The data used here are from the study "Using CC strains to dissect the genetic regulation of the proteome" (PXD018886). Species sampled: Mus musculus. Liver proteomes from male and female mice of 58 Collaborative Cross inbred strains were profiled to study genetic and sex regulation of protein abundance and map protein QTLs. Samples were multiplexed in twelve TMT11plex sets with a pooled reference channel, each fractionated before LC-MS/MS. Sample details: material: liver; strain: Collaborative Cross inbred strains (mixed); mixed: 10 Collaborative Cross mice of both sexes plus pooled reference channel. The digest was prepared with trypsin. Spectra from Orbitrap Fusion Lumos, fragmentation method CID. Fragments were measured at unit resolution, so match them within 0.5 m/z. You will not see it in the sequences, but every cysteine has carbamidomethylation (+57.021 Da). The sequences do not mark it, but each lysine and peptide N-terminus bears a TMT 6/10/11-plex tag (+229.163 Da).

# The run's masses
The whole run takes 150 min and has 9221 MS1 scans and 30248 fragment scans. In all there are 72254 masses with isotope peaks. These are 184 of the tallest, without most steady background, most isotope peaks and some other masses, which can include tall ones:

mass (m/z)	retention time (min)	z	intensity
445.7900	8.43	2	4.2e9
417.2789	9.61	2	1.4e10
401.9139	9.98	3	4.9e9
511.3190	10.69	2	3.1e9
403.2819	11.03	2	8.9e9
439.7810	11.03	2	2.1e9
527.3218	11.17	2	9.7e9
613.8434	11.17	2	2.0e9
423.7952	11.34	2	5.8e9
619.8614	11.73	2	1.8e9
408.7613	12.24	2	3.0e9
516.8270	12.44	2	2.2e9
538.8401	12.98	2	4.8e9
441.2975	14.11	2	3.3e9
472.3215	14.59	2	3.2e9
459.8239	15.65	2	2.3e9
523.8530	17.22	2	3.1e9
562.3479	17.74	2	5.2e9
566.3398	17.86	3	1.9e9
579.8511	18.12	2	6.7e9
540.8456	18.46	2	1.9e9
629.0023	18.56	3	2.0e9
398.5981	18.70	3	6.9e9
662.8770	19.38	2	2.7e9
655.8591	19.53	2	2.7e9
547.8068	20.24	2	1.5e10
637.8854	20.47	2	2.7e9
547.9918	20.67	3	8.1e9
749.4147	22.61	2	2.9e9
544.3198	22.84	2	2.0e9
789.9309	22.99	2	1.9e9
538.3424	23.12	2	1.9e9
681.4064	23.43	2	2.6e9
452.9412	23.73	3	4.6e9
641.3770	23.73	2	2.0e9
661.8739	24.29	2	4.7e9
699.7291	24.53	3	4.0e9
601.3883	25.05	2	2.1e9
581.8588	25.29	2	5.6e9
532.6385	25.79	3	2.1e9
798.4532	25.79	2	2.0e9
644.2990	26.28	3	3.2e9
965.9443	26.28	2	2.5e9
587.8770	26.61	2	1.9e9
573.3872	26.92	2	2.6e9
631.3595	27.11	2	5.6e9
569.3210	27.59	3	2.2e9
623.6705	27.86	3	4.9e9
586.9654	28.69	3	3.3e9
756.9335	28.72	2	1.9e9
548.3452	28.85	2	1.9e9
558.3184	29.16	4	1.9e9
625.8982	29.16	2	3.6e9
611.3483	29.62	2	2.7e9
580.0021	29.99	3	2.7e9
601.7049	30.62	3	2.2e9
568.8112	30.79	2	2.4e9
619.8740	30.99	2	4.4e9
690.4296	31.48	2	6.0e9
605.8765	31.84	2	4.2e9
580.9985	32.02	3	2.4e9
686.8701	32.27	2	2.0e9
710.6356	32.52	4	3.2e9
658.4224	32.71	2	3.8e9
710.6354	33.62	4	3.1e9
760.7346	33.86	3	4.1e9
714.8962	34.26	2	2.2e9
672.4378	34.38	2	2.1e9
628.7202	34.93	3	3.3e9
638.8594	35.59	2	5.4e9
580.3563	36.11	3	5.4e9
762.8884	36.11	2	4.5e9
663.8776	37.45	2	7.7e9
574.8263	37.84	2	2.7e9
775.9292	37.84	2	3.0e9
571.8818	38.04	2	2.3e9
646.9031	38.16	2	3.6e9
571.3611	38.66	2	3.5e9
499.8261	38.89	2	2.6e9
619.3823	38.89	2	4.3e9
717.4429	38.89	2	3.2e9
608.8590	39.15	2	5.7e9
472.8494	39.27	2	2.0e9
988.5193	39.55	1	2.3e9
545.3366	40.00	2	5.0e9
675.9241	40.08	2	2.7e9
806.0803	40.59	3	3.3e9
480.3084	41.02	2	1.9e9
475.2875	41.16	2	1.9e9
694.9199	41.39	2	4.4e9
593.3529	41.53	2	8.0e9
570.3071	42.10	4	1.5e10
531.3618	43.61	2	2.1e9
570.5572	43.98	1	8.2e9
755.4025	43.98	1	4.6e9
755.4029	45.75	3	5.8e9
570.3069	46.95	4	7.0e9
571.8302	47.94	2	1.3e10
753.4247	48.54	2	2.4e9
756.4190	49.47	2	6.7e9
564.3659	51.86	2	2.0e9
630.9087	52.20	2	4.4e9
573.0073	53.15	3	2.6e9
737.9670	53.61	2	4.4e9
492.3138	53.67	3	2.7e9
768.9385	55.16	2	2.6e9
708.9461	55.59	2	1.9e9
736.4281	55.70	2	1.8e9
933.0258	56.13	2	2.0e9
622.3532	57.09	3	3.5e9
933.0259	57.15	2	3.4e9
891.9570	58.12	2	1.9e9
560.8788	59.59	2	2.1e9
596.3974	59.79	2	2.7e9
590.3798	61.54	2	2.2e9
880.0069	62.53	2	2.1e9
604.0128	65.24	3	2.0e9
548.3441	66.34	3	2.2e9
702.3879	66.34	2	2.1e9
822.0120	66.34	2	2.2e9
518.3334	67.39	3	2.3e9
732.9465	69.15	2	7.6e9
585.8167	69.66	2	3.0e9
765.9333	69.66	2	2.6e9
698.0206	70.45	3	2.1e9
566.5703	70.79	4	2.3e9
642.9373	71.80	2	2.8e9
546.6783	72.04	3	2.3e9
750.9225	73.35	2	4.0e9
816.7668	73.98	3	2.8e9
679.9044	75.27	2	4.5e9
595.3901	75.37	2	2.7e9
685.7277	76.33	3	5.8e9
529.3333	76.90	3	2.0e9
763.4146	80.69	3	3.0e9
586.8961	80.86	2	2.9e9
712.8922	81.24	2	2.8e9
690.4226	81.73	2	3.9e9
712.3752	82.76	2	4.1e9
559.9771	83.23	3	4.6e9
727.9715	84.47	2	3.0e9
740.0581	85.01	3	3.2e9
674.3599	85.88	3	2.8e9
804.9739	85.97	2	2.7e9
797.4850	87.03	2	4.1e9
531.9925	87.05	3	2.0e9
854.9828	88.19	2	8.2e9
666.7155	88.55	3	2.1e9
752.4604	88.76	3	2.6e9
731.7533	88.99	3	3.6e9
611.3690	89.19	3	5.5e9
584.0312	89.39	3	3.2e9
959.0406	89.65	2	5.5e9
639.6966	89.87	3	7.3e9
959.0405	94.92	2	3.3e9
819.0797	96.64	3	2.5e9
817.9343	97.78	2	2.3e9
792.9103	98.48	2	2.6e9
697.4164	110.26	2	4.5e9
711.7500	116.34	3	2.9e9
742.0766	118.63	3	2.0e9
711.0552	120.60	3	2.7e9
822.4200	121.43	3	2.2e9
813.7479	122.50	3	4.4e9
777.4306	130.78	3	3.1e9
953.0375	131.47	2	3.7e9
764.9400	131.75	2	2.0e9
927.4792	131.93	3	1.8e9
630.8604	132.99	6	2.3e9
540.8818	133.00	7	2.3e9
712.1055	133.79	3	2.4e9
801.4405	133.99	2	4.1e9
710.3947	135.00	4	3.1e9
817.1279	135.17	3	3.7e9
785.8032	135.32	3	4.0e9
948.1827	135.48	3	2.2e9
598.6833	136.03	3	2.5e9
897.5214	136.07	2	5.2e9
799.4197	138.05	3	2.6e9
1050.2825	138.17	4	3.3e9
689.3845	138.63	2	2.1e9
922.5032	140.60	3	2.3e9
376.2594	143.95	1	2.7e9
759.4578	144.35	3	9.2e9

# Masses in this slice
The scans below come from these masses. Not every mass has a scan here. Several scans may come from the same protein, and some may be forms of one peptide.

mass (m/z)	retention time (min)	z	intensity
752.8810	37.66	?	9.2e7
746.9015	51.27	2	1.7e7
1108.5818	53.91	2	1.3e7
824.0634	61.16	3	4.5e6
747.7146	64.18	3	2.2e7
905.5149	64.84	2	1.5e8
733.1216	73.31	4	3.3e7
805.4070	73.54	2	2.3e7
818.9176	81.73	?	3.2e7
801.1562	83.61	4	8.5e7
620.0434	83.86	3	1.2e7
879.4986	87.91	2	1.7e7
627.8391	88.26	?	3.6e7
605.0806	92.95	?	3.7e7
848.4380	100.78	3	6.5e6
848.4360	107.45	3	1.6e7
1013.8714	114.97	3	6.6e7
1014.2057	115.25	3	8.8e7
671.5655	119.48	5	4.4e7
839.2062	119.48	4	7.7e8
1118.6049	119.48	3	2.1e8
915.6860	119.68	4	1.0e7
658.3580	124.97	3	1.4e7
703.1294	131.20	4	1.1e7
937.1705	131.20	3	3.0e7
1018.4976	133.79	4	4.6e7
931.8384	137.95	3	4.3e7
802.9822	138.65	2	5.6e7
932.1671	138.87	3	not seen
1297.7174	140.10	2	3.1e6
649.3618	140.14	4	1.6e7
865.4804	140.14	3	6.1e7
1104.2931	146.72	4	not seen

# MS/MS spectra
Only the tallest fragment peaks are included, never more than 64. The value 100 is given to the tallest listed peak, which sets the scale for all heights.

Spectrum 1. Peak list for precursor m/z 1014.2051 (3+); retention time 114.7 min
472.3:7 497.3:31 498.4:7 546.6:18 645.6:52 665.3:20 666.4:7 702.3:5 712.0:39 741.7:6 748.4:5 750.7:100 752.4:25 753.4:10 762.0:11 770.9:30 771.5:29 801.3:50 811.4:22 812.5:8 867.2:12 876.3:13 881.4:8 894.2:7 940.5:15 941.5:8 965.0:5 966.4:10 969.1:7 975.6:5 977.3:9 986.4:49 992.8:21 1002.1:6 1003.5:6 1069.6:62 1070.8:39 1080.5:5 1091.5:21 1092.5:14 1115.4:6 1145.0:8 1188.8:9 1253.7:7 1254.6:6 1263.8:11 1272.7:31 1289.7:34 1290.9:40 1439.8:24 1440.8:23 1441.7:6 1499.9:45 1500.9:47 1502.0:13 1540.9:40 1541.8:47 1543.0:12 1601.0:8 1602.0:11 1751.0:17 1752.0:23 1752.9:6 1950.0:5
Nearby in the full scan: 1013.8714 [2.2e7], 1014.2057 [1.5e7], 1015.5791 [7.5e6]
Sequence: VQSPAVEEPSWTPLPTPLESPAPPAGR at M+1 (confidence 98%)
Source protein: N-acetylglutamate synthase, mitochondrial (Nags, Q8R4H7)
Marked peaks: 497.3 y5, 498.4 y5 13C, 546.6 y11²⁺, 645.6 y13²⁺, 665.3 y7, 666.4 y7 13C, 702.3 y14²⁺, 750.7 y15²⁺, 752.4 y8, 753.4 y8 13C, 770.9 b12²⁺, 801.3 y16²⁺, 811.4 b6, 812.5 b6 13C, 867.2 b14-H2O²⁺, 876.3 b14²⁺, 881.4 y9, 894.2 y17²⁺, 940.5 b7, 941.5 b7 13C, 986.4 y19²⁺, 1069.6 b8, 1080.5 b18²⁺, 1091.5 y11, 1092.5 y11 13C, 1115.4 y21²⁺, 1145.0 b19²⁺, 1253.7 b10, 1254.6 b10 13C, 1272.7 b22²⁺, 1289.7 y13, 1439.8 b11, 1440.8 b11 13C, 1499.9 y15, 1500.9 y15 13C, 1540.9 b12, 1541.8 b12 13C, 1601.0 y16, 1751.0 b14, 1752.0 b14 13C

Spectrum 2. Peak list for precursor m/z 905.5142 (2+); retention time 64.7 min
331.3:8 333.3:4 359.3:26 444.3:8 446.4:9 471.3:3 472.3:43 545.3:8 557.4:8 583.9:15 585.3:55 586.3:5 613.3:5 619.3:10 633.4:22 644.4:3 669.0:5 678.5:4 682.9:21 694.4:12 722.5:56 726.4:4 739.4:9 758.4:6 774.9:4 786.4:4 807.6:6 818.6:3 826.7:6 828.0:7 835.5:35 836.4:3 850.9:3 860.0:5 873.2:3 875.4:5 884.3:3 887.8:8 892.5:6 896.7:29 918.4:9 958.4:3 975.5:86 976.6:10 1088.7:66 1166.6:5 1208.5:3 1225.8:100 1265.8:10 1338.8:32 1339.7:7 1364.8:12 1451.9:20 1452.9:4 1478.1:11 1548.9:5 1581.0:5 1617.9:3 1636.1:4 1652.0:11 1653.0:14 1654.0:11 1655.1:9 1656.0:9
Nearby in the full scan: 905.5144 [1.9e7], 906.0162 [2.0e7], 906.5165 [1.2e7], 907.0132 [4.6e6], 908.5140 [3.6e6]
Sequence: ELLHLGCNVVIASR (confidence 99%)
Source protein: Peroxisomal trans-2-enoyl-CoA reductase (Pecr, Q99MZ7)
Marked peaks: 331.3 a1, 333.3 y3, 359.3 b1, 444.3 a2, 446.4 y4, 472.3 b2, 545.3 y5, 557.4 a3, 583.9 b8²⁺, 585.3 b3, 586.3 b3 13C, 613.3 y11²⁺, 633.4 b9²⁺, 644.4 y6, 682.9 b10²⁺, 694.4 a4, 722.5 b4, 726.4 y13²⁺, 739.4 b11²⁺, 758.4 y7, 807.6 a5, 835.5 b5, 836.4 b5 13C, 892.5 b6, 896.7 prec-H2O²⁺, 918.4 y8, 958.4 y9-NH3, 975.5 y9, 976.6 y9 13C, 1088.7 y10, 1166.6 b8, 1208.5 y11-NH3, 1225.8 y11, 1265.8 b9, 1338.8 y12, 1339.7 y12 13C, 1364.8 b10, 1451.9 y13, 1452.9 y13 13C, 1478.1 b11, 1548.9 b12, 1617.9 b13-H2O, 1636.1 b13

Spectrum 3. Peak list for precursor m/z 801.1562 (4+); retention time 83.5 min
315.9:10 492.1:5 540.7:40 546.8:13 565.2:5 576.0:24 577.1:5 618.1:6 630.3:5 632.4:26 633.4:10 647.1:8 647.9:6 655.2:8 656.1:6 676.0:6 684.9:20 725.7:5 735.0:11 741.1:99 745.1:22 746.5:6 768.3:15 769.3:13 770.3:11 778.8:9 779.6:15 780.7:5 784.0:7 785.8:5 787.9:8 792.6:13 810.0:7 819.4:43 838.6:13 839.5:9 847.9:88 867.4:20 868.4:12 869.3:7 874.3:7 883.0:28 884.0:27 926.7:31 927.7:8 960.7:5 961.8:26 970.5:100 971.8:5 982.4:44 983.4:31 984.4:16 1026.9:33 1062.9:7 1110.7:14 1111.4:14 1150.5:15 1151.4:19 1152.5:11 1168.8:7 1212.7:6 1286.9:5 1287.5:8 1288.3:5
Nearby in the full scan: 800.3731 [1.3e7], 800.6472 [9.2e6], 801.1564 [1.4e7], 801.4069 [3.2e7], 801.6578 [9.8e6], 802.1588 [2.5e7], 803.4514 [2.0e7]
Sequence: YMMIVDPAISSAGPAGSYRPYDEGLRR (confidence 99%)
Source protein: Lysosomal alpha-glucosidase (Gaa, P70699)
Marked peaks: 315.9 y5²⁺, 565.2 y15³⁺, 630.3 y5, 632.4 b9²⁺, 655.2 b3, 684.9 y19³⁺, 741.1 y21³⁺, 768.3 b4, 810.0 y14-H2O²⁺, 819.4 y14²⁺, 867.4 b5 or b15²⁺, 883.0 y16²⁺, 926.7 y17²⁺, 982.4 b6, 983.4 b6 13C, 1026.9 y19²⁺, 1110.7 y21²⁺, 1150.5 b8

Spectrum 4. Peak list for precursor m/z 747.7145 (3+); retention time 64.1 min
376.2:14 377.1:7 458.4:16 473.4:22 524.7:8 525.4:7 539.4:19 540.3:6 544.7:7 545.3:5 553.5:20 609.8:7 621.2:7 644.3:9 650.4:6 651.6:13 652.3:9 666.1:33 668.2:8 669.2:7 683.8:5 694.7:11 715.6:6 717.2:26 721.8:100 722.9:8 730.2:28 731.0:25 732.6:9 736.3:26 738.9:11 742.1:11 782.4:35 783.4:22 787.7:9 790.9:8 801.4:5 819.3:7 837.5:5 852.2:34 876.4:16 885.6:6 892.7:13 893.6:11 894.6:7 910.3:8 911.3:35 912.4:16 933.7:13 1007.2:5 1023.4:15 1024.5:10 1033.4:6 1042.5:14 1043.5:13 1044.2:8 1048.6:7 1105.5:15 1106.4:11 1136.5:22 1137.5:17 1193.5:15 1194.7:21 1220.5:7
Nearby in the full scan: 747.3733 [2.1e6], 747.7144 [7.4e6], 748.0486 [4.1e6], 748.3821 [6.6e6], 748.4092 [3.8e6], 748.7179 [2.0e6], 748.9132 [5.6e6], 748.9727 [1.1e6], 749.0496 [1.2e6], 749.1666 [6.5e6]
Sequence: LDYECLIGHENEYK (confidence 99%)
Source protein: a variant or close relative of Complement factor H-related protein C (Cfhr4, Q0KHD3)
Marked peaks: 376.2 y1, 524.7 y6²⁺, 539.4 y2, 540.3 y2 13C, 553.5 y7²⁺, 609.8 y8²⁺, 621.2 b3, 650.4 y3-H2O, 666.1 b9²⁺ or y9²⁺, 668.2 y3, 730.2 b10²⁺, 782.4 y4, 783.4 y4 13C, 852.2 b12²⁺, 892.7 y12²⁺, 910.3 b5, 911.3 y5, 912.4 y5 13C, 933.7 b13²⁺, 1023.4 b6, 1024.5 b6 13C, 1048.6 y6, 1105.5 y7, 1106.4 y7 13C, 1136.5 b7, 1137.5 b7 13C, 1193.5 b8

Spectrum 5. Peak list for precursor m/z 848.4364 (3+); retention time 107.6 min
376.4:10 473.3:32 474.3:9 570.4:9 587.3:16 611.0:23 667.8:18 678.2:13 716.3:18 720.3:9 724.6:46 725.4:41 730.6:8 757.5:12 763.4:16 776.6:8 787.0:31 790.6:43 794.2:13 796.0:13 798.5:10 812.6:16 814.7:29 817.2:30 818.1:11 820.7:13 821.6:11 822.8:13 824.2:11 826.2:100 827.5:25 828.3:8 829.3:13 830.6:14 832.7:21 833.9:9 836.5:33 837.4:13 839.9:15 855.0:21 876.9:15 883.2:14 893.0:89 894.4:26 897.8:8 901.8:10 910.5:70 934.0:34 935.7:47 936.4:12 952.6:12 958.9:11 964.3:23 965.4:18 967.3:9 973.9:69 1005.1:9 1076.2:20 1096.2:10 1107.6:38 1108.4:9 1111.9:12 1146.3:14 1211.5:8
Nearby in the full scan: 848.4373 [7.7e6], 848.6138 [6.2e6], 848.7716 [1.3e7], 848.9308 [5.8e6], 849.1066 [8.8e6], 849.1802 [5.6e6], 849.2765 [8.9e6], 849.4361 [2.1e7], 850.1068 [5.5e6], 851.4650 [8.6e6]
Sequence: M[Oxidation]HPLPGTQLLDMAGGTGDIAFR (confidence 95%)
Source protein: 2-methoxy-6-polyprenyl-1,4-benzoquinol methylase, mitochondrial (Coq5, Q9CXI0)
Marked peaks: 611.0 b9²⁺ or b3, 678.2 y6, 724.6 b4 or b11²⁺, 790.6 b12²⁺, 826.2 b13²⁺, 836.5 y8, 837.4 y8 13C, 883.2 b15²⁺, 910.5 y18²⁺, 934.0 b16²⁺, 964.3 y10, 965.4 y10 13C, 967.3 y19²⁺, 1076.2 b19²⁺, 1107.6 b8, 1111.9 b20²⁺

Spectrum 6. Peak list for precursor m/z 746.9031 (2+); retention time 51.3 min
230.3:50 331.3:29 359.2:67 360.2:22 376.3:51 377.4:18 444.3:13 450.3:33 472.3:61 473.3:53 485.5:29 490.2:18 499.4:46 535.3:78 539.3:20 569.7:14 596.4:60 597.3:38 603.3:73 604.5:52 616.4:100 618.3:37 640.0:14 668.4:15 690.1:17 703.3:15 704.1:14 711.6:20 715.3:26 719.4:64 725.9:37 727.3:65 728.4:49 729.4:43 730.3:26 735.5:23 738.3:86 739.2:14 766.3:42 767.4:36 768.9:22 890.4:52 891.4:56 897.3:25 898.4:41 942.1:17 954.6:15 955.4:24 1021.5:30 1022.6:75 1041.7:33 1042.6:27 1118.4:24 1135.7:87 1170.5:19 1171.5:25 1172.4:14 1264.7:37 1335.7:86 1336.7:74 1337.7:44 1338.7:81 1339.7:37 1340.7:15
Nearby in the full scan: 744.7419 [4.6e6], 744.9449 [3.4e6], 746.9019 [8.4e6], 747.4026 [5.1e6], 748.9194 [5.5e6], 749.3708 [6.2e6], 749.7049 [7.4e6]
Sequence: ELMYMGYK (confidence 99%)
Source protein: Decapping and exoribonuclease protein (Dxo, O70348)
Marked peaks: 331.3 a1, 359.2 b1, 360.2 b1 13C, 376.3 y1, 377.4 y1 13C, 444.3 a2, 472.3 b2, 539.3 y2, 596.4 y3, 603.3 b3, 727.3 y4, 766.3 b4, 890.4 y5, 1021.5 y6

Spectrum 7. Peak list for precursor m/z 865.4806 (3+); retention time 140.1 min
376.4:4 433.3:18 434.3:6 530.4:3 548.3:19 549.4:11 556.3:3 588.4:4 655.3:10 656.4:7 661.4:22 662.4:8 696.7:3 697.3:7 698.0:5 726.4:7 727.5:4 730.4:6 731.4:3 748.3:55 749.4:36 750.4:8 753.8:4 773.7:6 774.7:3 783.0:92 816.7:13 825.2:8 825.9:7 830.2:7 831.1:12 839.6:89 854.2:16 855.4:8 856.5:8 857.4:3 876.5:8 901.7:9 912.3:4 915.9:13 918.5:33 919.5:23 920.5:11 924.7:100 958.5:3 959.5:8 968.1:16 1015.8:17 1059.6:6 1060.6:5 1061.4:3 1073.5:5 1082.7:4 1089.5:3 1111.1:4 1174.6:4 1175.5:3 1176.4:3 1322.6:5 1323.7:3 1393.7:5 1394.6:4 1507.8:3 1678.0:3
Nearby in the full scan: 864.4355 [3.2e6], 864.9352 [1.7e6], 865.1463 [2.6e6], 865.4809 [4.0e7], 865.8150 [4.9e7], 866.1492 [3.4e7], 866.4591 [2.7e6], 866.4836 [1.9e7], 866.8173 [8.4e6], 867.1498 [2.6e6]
Sequence: VQVVAEGFDFANGIGISLDGK (confidence 99%)
Source protein: Serum paraoxonase/arylesterase 1 (Pon1, P52430)
Marked peaks: 433.3 y2, 434.3 y2 13C, 548.3 y3, 556.3 b3, 655.3 b4, 661.4 y4 or b10²⁺, 726.4 b5, 727.5 b5 13C, 730.4 y5-H2O, 748.3 y5, 753.8 b12²⁺, 918.5 y7, 919.5 y7 13C, 958.5 b17-H2O²⁺, 1059.6 b8, 1174.6 b9, 1175.5 b9 13C

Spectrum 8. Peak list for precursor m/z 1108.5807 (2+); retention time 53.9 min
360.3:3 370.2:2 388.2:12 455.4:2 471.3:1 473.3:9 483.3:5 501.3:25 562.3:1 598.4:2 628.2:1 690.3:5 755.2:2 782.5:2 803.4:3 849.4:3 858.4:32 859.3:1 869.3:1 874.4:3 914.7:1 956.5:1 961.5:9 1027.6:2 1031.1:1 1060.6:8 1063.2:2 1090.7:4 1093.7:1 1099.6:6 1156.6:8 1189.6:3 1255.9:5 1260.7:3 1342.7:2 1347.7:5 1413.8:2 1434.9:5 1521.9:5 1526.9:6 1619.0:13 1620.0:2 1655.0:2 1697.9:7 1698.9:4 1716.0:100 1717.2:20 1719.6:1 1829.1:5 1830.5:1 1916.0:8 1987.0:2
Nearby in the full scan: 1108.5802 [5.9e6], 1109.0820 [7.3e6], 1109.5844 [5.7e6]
Sequence: ASLPPSSSAEVSAIQCNIR (confidence 99%)
Source protein: Peroxisomal trans-2-enoyl-CoA reductase (Pecr, Q99MZ7)
Marked peaks: 360.3 a2, 370.2 b2-H2O, 388.2 b2, 473.3 a3, 483.3 b3-H2O, 501.3 b3, 562.3 y4, 598.4 b4, 690.3 y5, 782.5 b6, 803.4 y6, 858.4 y16²⁺, 874.4 y7, 961.5 y8, 1027.6 b9, 1060.6 y9, 1099.6 prec-H2O²⁺, 1156.6 b10, 1189.6 y10, 1255.9 b11, 1260.7 y11, 1342.7 b12, 1347.7 y12, 1413.8 b13, 1434.9 y13, 1521.9 y14, 1526.9 b14, 1619.0 y15, 1620.0 y15 13C, 1655.0 b15, 1697.9 y16-H2O, 1716.0 y16, 1829.1 y17, 1916.0 y18

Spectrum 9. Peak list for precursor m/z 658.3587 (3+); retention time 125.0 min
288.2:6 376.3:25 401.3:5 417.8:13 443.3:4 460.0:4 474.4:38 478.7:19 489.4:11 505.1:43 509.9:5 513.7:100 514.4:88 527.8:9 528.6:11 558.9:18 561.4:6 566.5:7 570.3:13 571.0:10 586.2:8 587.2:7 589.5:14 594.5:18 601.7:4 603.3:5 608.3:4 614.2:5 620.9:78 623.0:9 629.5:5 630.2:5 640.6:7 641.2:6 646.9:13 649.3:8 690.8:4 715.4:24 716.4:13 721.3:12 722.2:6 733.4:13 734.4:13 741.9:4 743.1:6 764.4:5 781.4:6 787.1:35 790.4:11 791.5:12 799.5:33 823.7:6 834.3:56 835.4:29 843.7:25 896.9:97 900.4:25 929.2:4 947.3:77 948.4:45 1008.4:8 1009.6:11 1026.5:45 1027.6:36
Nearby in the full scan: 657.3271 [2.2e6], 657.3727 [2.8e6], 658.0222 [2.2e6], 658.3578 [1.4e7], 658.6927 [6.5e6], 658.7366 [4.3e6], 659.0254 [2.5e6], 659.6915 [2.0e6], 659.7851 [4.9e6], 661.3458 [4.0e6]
Sequence: TDCDILPTIENAIIR (confidence 99%)
Source protein: Complement factor H-related protein C (Cfhr4, Q0KHD3)
Marked peaks: 288.2 y2, 401.3 y3, 513.7 y9²⁺, 570.3 y10²⁺, 586.2 y5, 620.9 b9-H2O²⁺, 715.4 y6, 716.4 y6 13C, 721.3 b4, 722.2 b4 13C, 764.4 y13²⁺, 787.1 b12²⁺, 834.3 b5, 835.4 b5 13C, 843.7 b13²⁺, 900.4 b14²⁺, 947.3 b6, 948.4 b6 13C, 1026.5 y9, 1027.6 y9 13C

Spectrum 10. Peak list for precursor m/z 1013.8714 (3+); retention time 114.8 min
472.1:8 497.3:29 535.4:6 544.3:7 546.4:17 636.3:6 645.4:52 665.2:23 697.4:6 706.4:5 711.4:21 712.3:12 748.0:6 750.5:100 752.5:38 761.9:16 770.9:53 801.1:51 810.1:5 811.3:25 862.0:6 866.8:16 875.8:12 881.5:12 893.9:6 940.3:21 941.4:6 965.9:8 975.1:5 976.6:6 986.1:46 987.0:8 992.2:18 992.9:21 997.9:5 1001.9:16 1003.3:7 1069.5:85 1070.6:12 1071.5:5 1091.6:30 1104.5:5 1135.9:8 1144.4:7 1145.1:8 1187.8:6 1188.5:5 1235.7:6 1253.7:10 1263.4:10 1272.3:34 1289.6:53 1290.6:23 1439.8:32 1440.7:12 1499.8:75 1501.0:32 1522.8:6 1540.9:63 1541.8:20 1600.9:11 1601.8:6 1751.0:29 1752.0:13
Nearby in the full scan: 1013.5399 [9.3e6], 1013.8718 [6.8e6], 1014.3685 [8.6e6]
Sequence: VQSPAVEEPSWTPLPTPLESPAPPAGR (confidence 99%)
Source protein: N-acetylglutamate synthase, mitochondrial (Nags, Q8R4H7)
Marked peaks: 497.3 y5, 535.4 b8²⁺, 544.3 b3, 546.4 y11²⁺, 636.3 y13-H2O²⁺, 645.4 y13²⁺, 665.2 y7, 750.5 y15²⁺, 752.5 y8, 770.9 b12²⁺, 801.1 y16²⁺, 811.3 b6, 875.8 b14²⁺, 881.5 y9, 893.9 y17²⁺, 940.3 b7, 941.4 b7 13C, 965.9 b16-H2O²⁺, 975.1 b16²⁺, 976.6 y10-H2O, 986.1 y19²⁺, 1069.5 b8, 1070.6 b8 13C, 1091.6 y11, 1145.1 b19²⁺, 1188.5 b20²⁺, 1235.7 b10-H2O, 1253.7 b10, 1263.4 b22-H2O²⁺, 1272.3 b22²⁺, 1289.6 y13, 1290.6 y13 13C, 1439.8 b11, 1440.7 b11 13C, 1499.8 y15, 1501.0 y15 13C, 1522.8 b12-H2O, 1540.9 b12, 1541.8 b12 13C, 1600.9 y16, 1601.8 y16 13C, 1751.0 b14, 1752.0 b14 13C

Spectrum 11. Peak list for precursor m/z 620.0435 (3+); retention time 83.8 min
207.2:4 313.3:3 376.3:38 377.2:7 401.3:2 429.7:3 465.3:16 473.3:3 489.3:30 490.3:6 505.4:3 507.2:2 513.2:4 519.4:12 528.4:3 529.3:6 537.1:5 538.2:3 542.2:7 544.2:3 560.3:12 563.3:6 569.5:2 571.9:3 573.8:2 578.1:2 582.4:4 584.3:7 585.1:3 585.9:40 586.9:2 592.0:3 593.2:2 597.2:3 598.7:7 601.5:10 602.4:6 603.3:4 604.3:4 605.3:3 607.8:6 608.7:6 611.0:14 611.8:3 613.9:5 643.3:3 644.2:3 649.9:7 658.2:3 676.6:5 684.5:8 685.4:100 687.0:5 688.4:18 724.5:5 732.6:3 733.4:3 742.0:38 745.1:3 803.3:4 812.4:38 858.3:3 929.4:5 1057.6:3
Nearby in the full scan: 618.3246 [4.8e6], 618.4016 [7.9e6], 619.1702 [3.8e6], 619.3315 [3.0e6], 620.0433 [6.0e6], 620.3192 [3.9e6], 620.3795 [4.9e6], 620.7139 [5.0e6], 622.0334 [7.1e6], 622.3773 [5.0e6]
Sequence: GGSNISLAQLQALK (confidence 99%)
Source protein: L-serine dehydratase/L-threonine deaminase (Sds, Q8VBT2)
Marked peaks: 376.3 y1, 377.2 y1 13C, 429.7 b7²⁺, 465.3 b8²⁺ or y6²⁺, 489.3 y2, 490.3 y2 13C, 529.3 b9²⁺, 560.3 y3, 585.9 b10²⁺, 649.9 b11²⁺, 658.2 b5, 685.4 b12²⁺, 688.4 y4, 742.0 b13²⁺, 929.4 b8, 1057.6 b9

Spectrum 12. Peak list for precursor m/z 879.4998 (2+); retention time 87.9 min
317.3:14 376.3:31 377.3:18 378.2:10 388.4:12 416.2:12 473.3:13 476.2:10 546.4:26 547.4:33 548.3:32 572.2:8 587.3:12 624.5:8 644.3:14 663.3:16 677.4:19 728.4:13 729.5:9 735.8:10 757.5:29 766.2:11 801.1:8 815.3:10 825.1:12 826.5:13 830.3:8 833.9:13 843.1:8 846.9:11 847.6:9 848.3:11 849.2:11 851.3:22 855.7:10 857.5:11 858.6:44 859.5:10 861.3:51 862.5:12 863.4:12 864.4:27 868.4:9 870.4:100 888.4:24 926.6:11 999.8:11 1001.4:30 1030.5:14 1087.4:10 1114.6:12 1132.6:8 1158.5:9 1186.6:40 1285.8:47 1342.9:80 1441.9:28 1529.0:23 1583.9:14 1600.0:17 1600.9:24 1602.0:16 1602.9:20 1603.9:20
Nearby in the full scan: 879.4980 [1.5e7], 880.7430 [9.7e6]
Sequence: SVGGGGLLCGVVQGLR (confidence 99%)
Source protein: L-serine dehydratase/L-threonine deaminase (Sds, Q8VBT2)
Marked peaks: 317.3 b1, 388.4 a2, 416.2 b2, 473.3 y4 or b3, 572.2 y5, 587.3 b5, 644.3 b6, 728.4 y7, 757.5 b7, 870.4 prec-H2O²⁺, 888.4 y8, 1001.4 y9, 1030.5 b9, 1087.4 b10, 1114.6 y10, 1186.6 b11, 1285.8 y13, 1342.9 y14, 1441.9 y15, 1583.9 b15

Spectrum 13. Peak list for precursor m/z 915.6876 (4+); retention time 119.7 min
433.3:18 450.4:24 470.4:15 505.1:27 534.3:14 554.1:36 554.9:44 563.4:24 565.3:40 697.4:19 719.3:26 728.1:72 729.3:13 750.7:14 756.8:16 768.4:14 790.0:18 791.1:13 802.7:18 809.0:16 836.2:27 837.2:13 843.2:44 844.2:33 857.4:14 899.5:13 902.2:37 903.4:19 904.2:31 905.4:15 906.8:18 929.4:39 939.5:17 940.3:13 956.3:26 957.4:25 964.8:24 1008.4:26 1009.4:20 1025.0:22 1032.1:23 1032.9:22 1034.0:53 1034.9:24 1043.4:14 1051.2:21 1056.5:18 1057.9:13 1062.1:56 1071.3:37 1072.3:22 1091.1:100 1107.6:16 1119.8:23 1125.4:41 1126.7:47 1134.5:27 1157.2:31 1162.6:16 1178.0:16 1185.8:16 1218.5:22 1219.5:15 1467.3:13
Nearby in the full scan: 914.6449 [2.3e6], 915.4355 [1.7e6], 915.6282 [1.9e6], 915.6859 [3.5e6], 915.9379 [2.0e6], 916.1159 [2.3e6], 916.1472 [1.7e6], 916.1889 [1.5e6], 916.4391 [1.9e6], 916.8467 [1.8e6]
Sequence: SAAEMYGSVPEHPSPSPLLSSSFDLDYDFQR at M+1 (confidence 99%)
Source protein: Heterogeneous nuclear ribonucleoproteins C1/C2 (Hnrnpc, Q9Z204)
Marked peaks: 565.3 y4, 719.3 b5, 728.1 y5, 843.2 y6, 902.2 y15²⁺, 929.4 b16²⁺, 956.3 y7, 1008.4 b8-H2O, 1009.4 b8-H2O 13C, 1034.0 b18²⁺, 1071.3 y8, 1072.3 y8 13C, 1125.4 b9, 1134.5 b20²⁺, 1178.0 b21²⁺, 1218.5 y9, 1219.5 y9 13C

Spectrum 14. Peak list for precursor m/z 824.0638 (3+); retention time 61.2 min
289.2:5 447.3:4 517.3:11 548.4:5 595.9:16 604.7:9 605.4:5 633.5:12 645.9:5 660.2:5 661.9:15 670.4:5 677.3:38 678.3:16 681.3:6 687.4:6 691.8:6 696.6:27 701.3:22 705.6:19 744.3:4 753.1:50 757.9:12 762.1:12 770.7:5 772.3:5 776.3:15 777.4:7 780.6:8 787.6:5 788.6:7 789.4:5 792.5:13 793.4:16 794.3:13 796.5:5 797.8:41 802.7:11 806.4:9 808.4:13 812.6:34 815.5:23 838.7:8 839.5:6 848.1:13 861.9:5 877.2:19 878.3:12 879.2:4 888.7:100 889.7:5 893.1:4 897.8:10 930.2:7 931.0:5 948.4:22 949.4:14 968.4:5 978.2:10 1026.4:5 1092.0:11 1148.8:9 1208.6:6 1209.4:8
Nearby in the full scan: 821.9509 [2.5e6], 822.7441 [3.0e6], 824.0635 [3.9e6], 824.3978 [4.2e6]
Sequence: YQNEEDSLGGSLATVCDINR (confidence 90%)
Source protein: 2-methoxy-6-polyprenyl-1,4-benzoquinol methylase, mitochondrial (Coq5, Q9CXI0)
Marked peaks: 289.2 y2, 517.3 y4, 660.2 y5-NH3, 661.9 b10²⁺, 677.3 y5, 678.3 y5 13C, 705.6 b11²⁺, 753.1 b12-H2O²⁺, 762.1 b12²⁺, 776.3 y6, 777.4 y6 13C, 797.8 b13²⁺, 848.1 b14²⁺, 877.2 y7, 878.3 y7 13C, 888.7 b15-H2O²⁺, 897.8 b15²⁺, 948.4 y8, 949.4 y8 13C, 968.4 b16-H2O²⁺, 1148.8 b19²⁺, 1208.6 b8

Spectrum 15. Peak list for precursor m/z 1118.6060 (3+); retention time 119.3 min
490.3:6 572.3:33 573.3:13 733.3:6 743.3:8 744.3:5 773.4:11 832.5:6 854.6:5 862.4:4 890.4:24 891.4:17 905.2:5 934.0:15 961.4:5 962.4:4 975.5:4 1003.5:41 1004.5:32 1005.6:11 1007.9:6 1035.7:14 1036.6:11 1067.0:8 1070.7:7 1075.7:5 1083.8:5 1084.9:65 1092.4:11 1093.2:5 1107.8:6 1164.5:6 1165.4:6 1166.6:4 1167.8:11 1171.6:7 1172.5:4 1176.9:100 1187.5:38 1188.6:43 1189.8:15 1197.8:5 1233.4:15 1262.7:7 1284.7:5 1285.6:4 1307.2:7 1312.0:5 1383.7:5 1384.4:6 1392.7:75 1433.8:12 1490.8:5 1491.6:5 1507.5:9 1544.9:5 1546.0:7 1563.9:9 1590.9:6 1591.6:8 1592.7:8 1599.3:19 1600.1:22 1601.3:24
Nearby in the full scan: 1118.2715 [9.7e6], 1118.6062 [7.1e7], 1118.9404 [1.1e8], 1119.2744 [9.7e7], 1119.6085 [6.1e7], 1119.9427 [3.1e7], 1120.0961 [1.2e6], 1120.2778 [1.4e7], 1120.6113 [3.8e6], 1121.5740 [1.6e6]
Sequence: LNDGNFIPALGFGTYKPEEVNENK (confidence 99%)
Source protein: Aldo-keto reductase family 1, member C19 (Akr1c19, G3X9Y6)
Marked peaks: 490.3 y2, 572.3 b3, 573.3 b3 13C, 733.3 y4, 743.3 b5, 773.4 b13²⁺, 832.5 y5, 854.6 y10²⁺, 862.4 a6, 890.4 b6, 891.4 b6 13C, 961.4 y6, 975.5 a7, 1003.5 b7, 1004.5 b7 13C, 1035.7 y14²⁺, 1092.4 y15²⁺, 1171.6 b9, 1172.5 b9 13C, 1187.5 y8, 1188.6 b18-H2O²⁺ or b18-NH3²⁺, 1284.7 b10, 1285.6 b10 13C, 1544.9 y9, 1546.0 b13

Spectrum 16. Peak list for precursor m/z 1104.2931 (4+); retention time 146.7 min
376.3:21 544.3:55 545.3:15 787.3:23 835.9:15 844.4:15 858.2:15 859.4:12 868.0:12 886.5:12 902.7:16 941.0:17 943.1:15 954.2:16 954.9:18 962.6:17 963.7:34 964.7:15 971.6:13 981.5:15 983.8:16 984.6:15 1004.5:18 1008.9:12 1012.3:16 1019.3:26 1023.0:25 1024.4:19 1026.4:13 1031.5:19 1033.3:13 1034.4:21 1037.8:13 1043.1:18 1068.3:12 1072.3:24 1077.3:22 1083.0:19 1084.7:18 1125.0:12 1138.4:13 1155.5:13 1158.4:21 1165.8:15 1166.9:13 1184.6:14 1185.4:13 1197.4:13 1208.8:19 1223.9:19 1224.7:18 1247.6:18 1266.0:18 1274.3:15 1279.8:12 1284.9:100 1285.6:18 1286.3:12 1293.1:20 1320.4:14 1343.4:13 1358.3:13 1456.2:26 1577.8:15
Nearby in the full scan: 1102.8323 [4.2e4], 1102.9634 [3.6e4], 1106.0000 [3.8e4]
Sequence: INCVAPGTIYSQTAVDNYGEM[Oxidation]GQTLFEMAFDSIPAK at M+1 (confidence 50%) or INCVAPGTIYSQTAVDNYGEMGQTLFEM[Oxidation]AFDSIPAK at M+1 (confidence 35%)
Source protein: Peroxisomal trans-2-enoyl-CoA reductase (Pecr, Q99MZ7)
Marked peaks, taking the likeliest candidate: 376.3 y1, 544.3 y3, 545.3 y3 13C, 787.3 b5, 1024.4 b8-H2O, 1155.5 b9, 1247.6 y20²⁺, 1284.9 b22-H2O²⁺, 1358.3 b23²⁺, 1456.2 b25-H2O²⁺

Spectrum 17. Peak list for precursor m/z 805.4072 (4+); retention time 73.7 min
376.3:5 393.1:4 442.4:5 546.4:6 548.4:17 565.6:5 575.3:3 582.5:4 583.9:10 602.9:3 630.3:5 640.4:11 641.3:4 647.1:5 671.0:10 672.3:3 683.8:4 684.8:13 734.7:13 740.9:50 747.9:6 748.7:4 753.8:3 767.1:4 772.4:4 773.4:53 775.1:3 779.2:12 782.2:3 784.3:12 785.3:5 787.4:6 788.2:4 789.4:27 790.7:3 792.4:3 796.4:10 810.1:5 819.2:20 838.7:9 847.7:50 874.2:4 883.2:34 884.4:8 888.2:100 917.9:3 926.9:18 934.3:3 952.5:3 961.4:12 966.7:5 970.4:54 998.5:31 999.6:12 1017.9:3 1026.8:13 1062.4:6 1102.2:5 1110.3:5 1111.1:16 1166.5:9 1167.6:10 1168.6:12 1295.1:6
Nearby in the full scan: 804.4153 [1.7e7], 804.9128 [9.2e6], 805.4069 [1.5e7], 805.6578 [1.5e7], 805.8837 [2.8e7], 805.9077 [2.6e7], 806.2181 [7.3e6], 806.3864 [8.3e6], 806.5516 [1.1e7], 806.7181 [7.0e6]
Sequence: YM[Oxidation]MIVDPAISSAGPAGSYRPYDEGLRR at M+1 (confidence 60%) or YMM[Oxidation]IVDPAISSAGPAGSYRPYDEGLRR at M+1 (confidence 40%)
Source protein: Lysosomal alpha-glucosidase (Gaa, P70699)
Marked peaks, taking the likeliest candidate: 393.1 b1, 548.4 b7²⁺, 583.9 b8²⁺, 630.3 y5, 640.4 b9²⁺, 671.0 b3, 684.8 y19³⁺, 734.7 y12²⁺ or y21-H2O³⁺, 740.9 y21³⁺, 779.2 y22³⁺, 784.3 b4, 785.3 b4 13C, 819.2 y14²⁺, 847.7 y15²⁺, 883.2 b5 or y16²⁺, 926.9 y17²⁺, 961.4 y18-NH3²⁺ or y18-H2O²⁺, 970.4 y18²⁺, 998.5 b6, 999.6 b6 13C, 1026.8 y19²⁺, 1110.3 y21²⁺, 1166.5 b8, 1168.6 y22²⁺

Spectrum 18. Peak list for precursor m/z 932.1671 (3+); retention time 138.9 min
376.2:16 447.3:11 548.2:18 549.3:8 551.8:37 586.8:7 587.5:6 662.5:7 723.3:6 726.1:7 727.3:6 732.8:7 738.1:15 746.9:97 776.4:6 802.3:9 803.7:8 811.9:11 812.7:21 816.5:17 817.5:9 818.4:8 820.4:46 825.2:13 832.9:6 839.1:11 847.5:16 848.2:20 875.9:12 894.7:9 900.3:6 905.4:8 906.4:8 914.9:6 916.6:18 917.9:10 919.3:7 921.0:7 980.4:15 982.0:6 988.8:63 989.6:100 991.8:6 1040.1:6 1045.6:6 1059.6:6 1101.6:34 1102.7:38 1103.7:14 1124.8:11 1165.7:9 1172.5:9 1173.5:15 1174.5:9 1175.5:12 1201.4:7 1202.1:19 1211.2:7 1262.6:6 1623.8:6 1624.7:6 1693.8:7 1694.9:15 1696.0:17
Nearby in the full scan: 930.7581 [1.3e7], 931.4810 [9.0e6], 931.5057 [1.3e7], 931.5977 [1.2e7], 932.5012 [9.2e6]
Sequence: INFLVNN[Deamidated]GGGQFMAPVEDITAK (confidence 75%) or INFLVN[Deamidated]NGGGQFMAPVEDITAK (confidence 15%) or IN[Deamidated]FLVNNGGGQFMAPVEDITAK (confidence 10%)
Source protein: Peroxisomal trans-2-enoyl-CoA reductase (Pecr, Q99MZ7)
Marked peaks, taking the likeliest candidate: 376.2 y1, 447.3 y2, 548.2 y3, 549.3 y3 13C, 551.8 b8²⁺ or y8²⁺, 586.8 y9²⁺, 726.1 y11²⁺, 776.4 y5, 811.9 b13²⁺, 816.5 b5, 817.5 b5 13C, 875.9 y15²⁺, 905.4 y6, 989.6 y17²⁺, 1045.6 b7, 1101.6 y8, 1102.7 b8, 1103.7 b8 13C, 1165.7 b20-H2O²⁺, 1172.5 y9, 1693.8 b14

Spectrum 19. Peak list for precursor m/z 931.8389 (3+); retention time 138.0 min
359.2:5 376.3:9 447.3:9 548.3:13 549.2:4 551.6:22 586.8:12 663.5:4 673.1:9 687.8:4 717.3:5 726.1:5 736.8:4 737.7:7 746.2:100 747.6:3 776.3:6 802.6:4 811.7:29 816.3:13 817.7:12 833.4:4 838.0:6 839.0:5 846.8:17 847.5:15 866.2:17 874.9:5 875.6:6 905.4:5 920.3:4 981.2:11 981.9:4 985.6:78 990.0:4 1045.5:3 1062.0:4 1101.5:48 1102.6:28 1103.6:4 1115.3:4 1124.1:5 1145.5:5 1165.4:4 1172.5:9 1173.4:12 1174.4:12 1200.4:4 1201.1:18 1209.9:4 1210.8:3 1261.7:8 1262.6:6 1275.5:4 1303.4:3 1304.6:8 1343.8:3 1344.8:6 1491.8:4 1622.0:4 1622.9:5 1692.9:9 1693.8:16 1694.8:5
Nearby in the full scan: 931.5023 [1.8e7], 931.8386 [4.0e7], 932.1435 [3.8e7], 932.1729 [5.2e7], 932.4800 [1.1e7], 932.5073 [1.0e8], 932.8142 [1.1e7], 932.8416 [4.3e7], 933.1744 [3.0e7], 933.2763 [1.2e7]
Sequence: INFLVNNGGGQFMAPVEDITAK (confidence 99%)
Source protein: Peroxisomal trans-2-enoyl-CoA reductase (Pecr, Q99MZ7)
Marked peaks: 376.3 y1, 447.3 y2, 548.3 y3, 549.2 y3 13C, 551.6 y8²⁺ or b8²⁺, 586.8 y9²⁺, 663.5 b11-H2O²⁺, 726.1 y11²⁺, 736.8 b12-H2O²⁺, 746.2 b12²⁺, 776.3 y5, 802.6 b13-H2O²⁺, 811.7 b13²⁺, 816.3 b5, 846.8 y14²⁺ or b14²⁺, 875.6 y15²⁺, 905.4 y6, 1101.5 y8 or b8, 1172.5 y9, 1201.1 b21-H2O²⁺ or b21-NH3²⁺, 1343.8 b11, 1622.0 b13, 1692.9 y14 or b14

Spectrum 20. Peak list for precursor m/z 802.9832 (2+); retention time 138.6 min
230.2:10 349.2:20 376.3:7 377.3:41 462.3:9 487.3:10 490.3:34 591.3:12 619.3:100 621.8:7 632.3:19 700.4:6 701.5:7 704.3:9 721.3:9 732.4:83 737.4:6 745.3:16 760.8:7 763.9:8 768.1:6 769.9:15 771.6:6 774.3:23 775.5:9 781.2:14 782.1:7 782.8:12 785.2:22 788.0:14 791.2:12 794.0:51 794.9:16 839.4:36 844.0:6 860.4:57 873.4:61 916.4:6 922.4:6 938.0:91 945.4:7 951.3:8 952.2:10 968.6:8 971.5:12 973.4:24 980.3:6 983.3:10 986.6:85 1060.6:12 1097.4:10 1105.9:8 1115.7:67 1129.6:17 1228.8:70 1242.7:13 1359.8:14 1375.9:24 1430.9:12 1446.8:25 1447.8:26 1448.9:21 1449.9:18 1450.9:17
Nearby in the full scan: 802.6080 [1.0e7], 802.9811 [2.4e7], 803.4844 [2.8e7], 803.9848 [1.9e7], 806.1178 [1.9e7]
Sequence: FLELAGLSSLVAR (confidence 99%)
Source protein: Lysosomal cobalamin transporter ABCD4 (Abcd4, O89016)
Marked peaks: 349.2 a1, 377.3 b1, 462.3 a2, 490.3 b2, 591.3 a3, 619.3 b3, 632.3 y6, 704.3 a4, 732.4 b4, 745.3 y7, 794.0 prec-H2O²⁺, 860.4 b6, 873.4 y9, 968.6 y10-H2O, 973.4 b7, 986.6 y10, 1060.6 b8, 1115.7 y11, 1129.6 b9-H2O, 1228.8 y12, 1242.7 b10-H2O, 1359.8 b11, 1430.9 b12

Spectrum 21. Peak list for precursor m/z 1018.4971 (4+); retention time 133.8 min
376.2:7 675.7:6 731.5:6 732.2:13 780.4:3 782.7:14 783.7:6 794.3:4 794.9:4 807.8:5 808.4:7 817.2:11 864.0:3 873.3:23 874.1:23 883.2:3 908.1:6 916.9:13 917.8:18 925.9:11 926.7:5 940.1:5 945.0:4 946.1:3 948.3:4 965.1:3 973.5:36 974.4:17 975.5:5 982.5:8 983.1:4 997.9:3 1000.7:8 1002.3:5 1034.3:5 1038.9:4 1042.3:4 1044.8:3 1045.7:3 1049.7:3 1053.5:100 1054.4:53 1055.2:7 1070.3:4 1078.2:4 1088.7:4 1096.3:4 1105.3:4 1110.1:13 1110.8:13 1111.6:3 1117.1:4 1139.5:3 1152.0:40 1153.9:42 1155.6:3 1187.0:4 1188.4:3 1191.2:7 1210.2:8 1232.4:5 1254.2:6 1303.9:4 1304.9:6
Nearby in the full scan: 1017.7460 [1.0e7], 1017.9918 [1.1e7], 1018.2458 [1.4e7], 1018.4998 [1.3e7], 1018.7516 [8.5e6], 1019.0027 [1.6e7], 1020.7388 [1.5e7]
Sequence: CGPPPPIDNGDITSLSLPEYEPFSSVDYQCQK at M+2 (confidence 50%) or CGPPPPIDN[Deamidated]GDITSLSLPEYEPFSSVDYQCQK at M+1 (confidence 35%)
Source protein: Complement factor H-related protein C (Cfhr4, Q0KHD3)
Marked peaks, taking the likeliest candidate: 376.2 y1, 782.7 b13²⁺, 916.9 b16-H2O²⁺, 925.9 b16²⁺, 973.5 b17-H2O²⁺, 982.5 b17²⁺, 1053.5 y15²⁺ or y6-NH3, 1110.1 y16²⁺, 1153.9 y17²⁺, 1210.2 y18²⁺

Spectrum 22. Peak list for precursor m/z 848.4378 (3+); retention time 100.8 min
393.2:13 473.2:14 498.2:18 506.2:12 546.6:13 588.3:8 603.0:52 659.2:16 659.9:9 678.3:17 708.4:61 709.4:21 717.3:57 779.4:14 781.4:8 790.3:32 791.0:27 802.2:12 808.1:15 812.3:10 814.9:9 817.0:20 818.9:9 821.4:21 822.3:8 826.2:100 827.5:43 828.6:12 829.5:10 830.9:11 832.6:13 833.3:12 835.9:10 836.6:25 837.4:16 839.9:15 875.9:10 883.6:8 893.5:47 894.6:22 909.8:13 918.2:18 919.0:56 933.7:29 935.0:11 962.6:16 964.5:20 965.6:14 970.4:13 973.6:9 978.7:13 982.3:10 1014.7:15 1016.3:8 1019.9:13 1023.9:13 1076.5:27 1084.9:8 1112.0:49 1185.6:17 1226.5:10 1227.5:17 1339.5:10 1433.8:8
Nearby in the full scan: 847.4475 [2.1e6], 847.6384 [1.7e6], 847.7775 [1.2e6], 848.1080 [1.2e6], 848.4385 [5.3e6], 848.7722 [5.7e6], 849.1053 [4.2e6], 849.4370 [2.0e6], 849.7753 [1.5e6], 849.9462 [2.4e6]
Same precursor as scan 5, but 7 min earlier. A modification may sit on another residue here, which would move the fragments between the two sites. The peaks in common include that scan's b12²⁺, b13²⁺, b16²⁺, b19²⁺, b20²⁺, y6 and y10.
Sequence: MHPLPGTQLLDM[Oxidation]AGGTGDIAFR (confidence 99%)
Source protein: 2-methoxy-6-polyprenyl-1,4-benzoquinol methylase, mitochondrial (Coq5, Q9CXI0)
Marked peaks: 393.2 y3, 498.2 b2, 506.2 y4, 546.6 b8²⁺, 603.0 b9²⁺, 678.3 y6, 708.4 b4, 709.4 b4 13C, 717.3 b11²⁺, 779.4 y7, 790.3 b12²⁺, 817.0 b13-H2O²⁺, 826.2 b13²⁺, 893.5 y9, 894.6 y9 13C, 933.7 b16²⁺, 964.5 y10, 965.6 y10 13C, 1019.9 b18²⁺, 1023.9 y20²⁺, 1076.5 b19²⁺, 1112.0 b20²⁺, 1185.6 b21²⁺, 1226.5 y12, 1339.5 y13

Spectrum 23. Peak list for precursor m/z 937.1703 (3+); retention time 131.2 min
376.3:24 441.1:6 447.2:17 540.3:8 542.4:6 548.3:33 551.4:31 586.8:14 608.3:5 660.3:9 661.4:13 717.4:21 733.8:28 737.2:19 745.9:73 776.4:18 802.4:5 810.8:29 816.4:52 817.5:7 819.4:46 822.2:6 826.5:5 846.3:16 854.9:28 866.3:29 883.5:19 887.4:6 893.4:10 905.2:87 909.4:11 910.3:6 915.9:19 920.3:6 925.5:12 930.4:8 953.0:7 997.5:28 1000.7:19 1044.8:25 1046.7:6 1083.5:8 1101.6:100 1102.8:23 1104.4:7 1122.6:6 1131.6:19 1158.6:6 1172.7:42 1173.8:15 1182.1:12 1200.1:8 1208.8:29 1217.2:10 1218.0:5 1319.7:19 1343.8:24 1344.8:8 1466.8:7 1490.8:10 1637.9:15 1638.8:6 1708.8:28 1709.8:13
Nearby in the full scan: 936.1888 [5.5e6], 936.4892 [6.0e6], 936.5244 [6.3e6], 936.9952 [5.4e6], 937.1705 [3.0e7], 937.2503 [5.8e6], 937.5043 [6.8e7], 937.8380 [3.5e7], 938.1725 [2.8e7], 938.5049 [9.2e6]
Compared with scan 19, the neutral mass is about 15.99 Da heavier. Recurring here: scan 19's b11, b12²⁺, y1, y2, y3, y5, y9 and y9²⁺. Shifted by that mass, divided by the ion's charge: scan 19's b13 to 1637.9, b13²⁺ to 819.4, y11²⁺ to 733.8, y15²⁺ to 883.5.
Sequence: INFLVNNGGGQFM[Oxidation]APVEDITAK (confidence 99%)
Source protein: Peroxisomal trans-2-enoyl-CoA reductase (Pecr, Q99MZ7)
Marked peaks: 376.3 y1, 447.2 y2, 548.3 y3, 551.4 y8²⁺ or b8²⁺, 586.8 y9²⁺, 660.3 y10²⁺, 661.4 y4, 717.4 b4, 733.8 y11²⁺, 745.9 b12²⁺, 776.4 y5, 816.4 b5, 819.4 b13²⁺, 826.5 y13²⁺, 854.9 y14²⁺ or b14²⁺, 883.5 y15²⁺, 930.4 b6, 953.0 b16²⁺, 997.5 y17²⁺, 1101.6 y8 or b8, 1122.6 b19-H2O²⁺, 1131.6 b19²⁺, 1158.6 b9, 1172.7 y9, 1173.8 y9 13C, 1182.1 b20²⁺, 1208.8 b21-H2O²⁺, 1319.7 y10, 1343.8 b11, 1344.8 b11 13C, 1466.8 y11, 1490.8 b12, 1637.9 b13, 1638.8 b13 13C, 1708.8 y14 or b14

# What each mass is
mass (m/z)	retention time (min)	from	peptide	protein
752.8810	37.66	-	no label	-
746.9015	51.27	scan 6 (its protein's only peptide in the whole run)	ELMYMGYK	Dxo (rests on one peptide)
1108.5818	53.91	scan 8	ASLPPSSSAEVSAIQCNIR	Pecr
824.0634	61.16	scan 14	YQNEEDSLGGSLATVCDINR	Coq5
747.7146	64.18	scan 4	LDYECLIGHENEYK	a variant or close relative of Cfhr4
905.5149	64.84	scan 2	ELLHLGCNVVIASR	Pecr
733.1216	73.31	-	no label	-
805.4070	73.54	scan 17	YM[Oxidation]MIVDPAISSAGPAGSYRPYDEGLRR at M+1 (site uncertain)	Gaa
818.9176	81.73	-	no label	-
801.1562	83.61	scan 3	YMMIVDPAISSAGPAGSYRPYDEGLRR	Gaa
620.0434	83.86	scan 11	GGSNISLAQLQALK	Sds
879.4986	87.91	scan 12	SVGGGGLLCGVVQGLR	Sds
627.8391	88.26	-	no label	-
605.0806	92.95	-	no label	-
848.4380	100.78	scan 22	MHPLPGTQLLDM[Oxidation]AGGTGDIAFR	Coq5
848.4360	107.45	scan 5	M[Oxidation]HPLPGTQLLDMAGGTGDIAFR	Coq5
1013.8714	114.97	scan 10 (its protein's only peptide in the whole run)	VQSPAVEEPSWTPLPTPLESPAPPAGR	Nags (rests on one peptide)
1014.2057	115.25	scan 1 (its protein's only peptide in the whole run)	VQSPAVEEPSWTPLPTPLESPAPPAGR at M+1	Nags (rests on one peptide)
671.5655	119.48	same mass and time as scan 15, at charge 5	LNDGNFIPALGFGTYKPEEVNENK	Akr1c19
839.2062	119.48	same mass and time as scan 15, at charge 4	LNDGNFIPALGFGTYKPEEVNENK	Akr1c19
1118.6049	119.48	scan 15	LNDGNFIPALGFGTYKPEEVNENK	Akr1c19
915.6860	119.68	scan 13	SAAEMYGSVPEHPSPSPLLSSSFDLDYDFQR at M+1	Hnrnpc
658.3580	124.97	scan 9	TDCDILPTIENAIIR	Cfhr4
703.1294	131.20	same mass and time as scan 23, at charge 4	INFLVNNGGGQFM[Oxidation]APVEDITAK	Pecr
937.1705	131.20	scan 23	INFLVNNGGGQFM[Oxidation]APVEDITAK	Pecr
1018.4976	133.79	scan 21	CGPPPPIDNGDITSLSLPEYEPFSSVDYQCQK at M+2 (uncertain)	Cfhr4
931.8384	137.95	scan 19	INFLVNNGGGQFMAPVEDITAK	Pecr
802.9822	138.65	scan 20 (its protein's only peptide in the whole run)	FLELAGLSSLVAR	Abcd4 (rests on one peptide)
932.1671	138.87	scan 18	INFLVNN[Deamidated]GGGQFMAPVEDITAK (site uncertain)	Pecr
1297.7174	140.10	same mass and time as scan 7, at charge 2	VQVVAEGFDFANGIGISLDGK	Pon1
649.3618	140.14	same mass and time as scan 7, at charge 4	VQVVAEGFDFANGIGISLDGK	Pon1
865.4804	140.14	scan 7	VQVVAEGFDFANGIGISLDGK	Pon1
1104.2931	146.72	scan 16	INCVAPGTIYSQTAVDNYGEM[Oxidation]GQTLFEMAFDSIPAK at M+1 (site uncertain)	Pecr

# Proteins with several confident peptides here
- Scans 2, 8, 16, 18, 19 and 23: 4 peptides of Peroxisomal trans-2-enoyl-CoA reductase (Pecr, Q99MZ7). These scans cover residues 37-50, 64-82, 101-122 and 196-231 of its 303 residues.
- Scans 4, 9 and 21: 3 peptides of Complement factor H-related protein C (Cfhr4, Q0KHD3) or of its close relatives.
- Scans 5, 14 and 22: 2 peptides of 2-methoxy-6-polyprenyl-1,4-benzoquinol methylase, mitochondrial (Coq5, Q9CXI0). These scans cover residues 102-123 and 155-174 of its 327 residues.
- Scans 11 and 12: 2 peptides of L-serine dehydratase/L-threonine deaminase (Sds, Q8VBT2). These scans cover residues 166-181 and 304-317 of its 327 residues.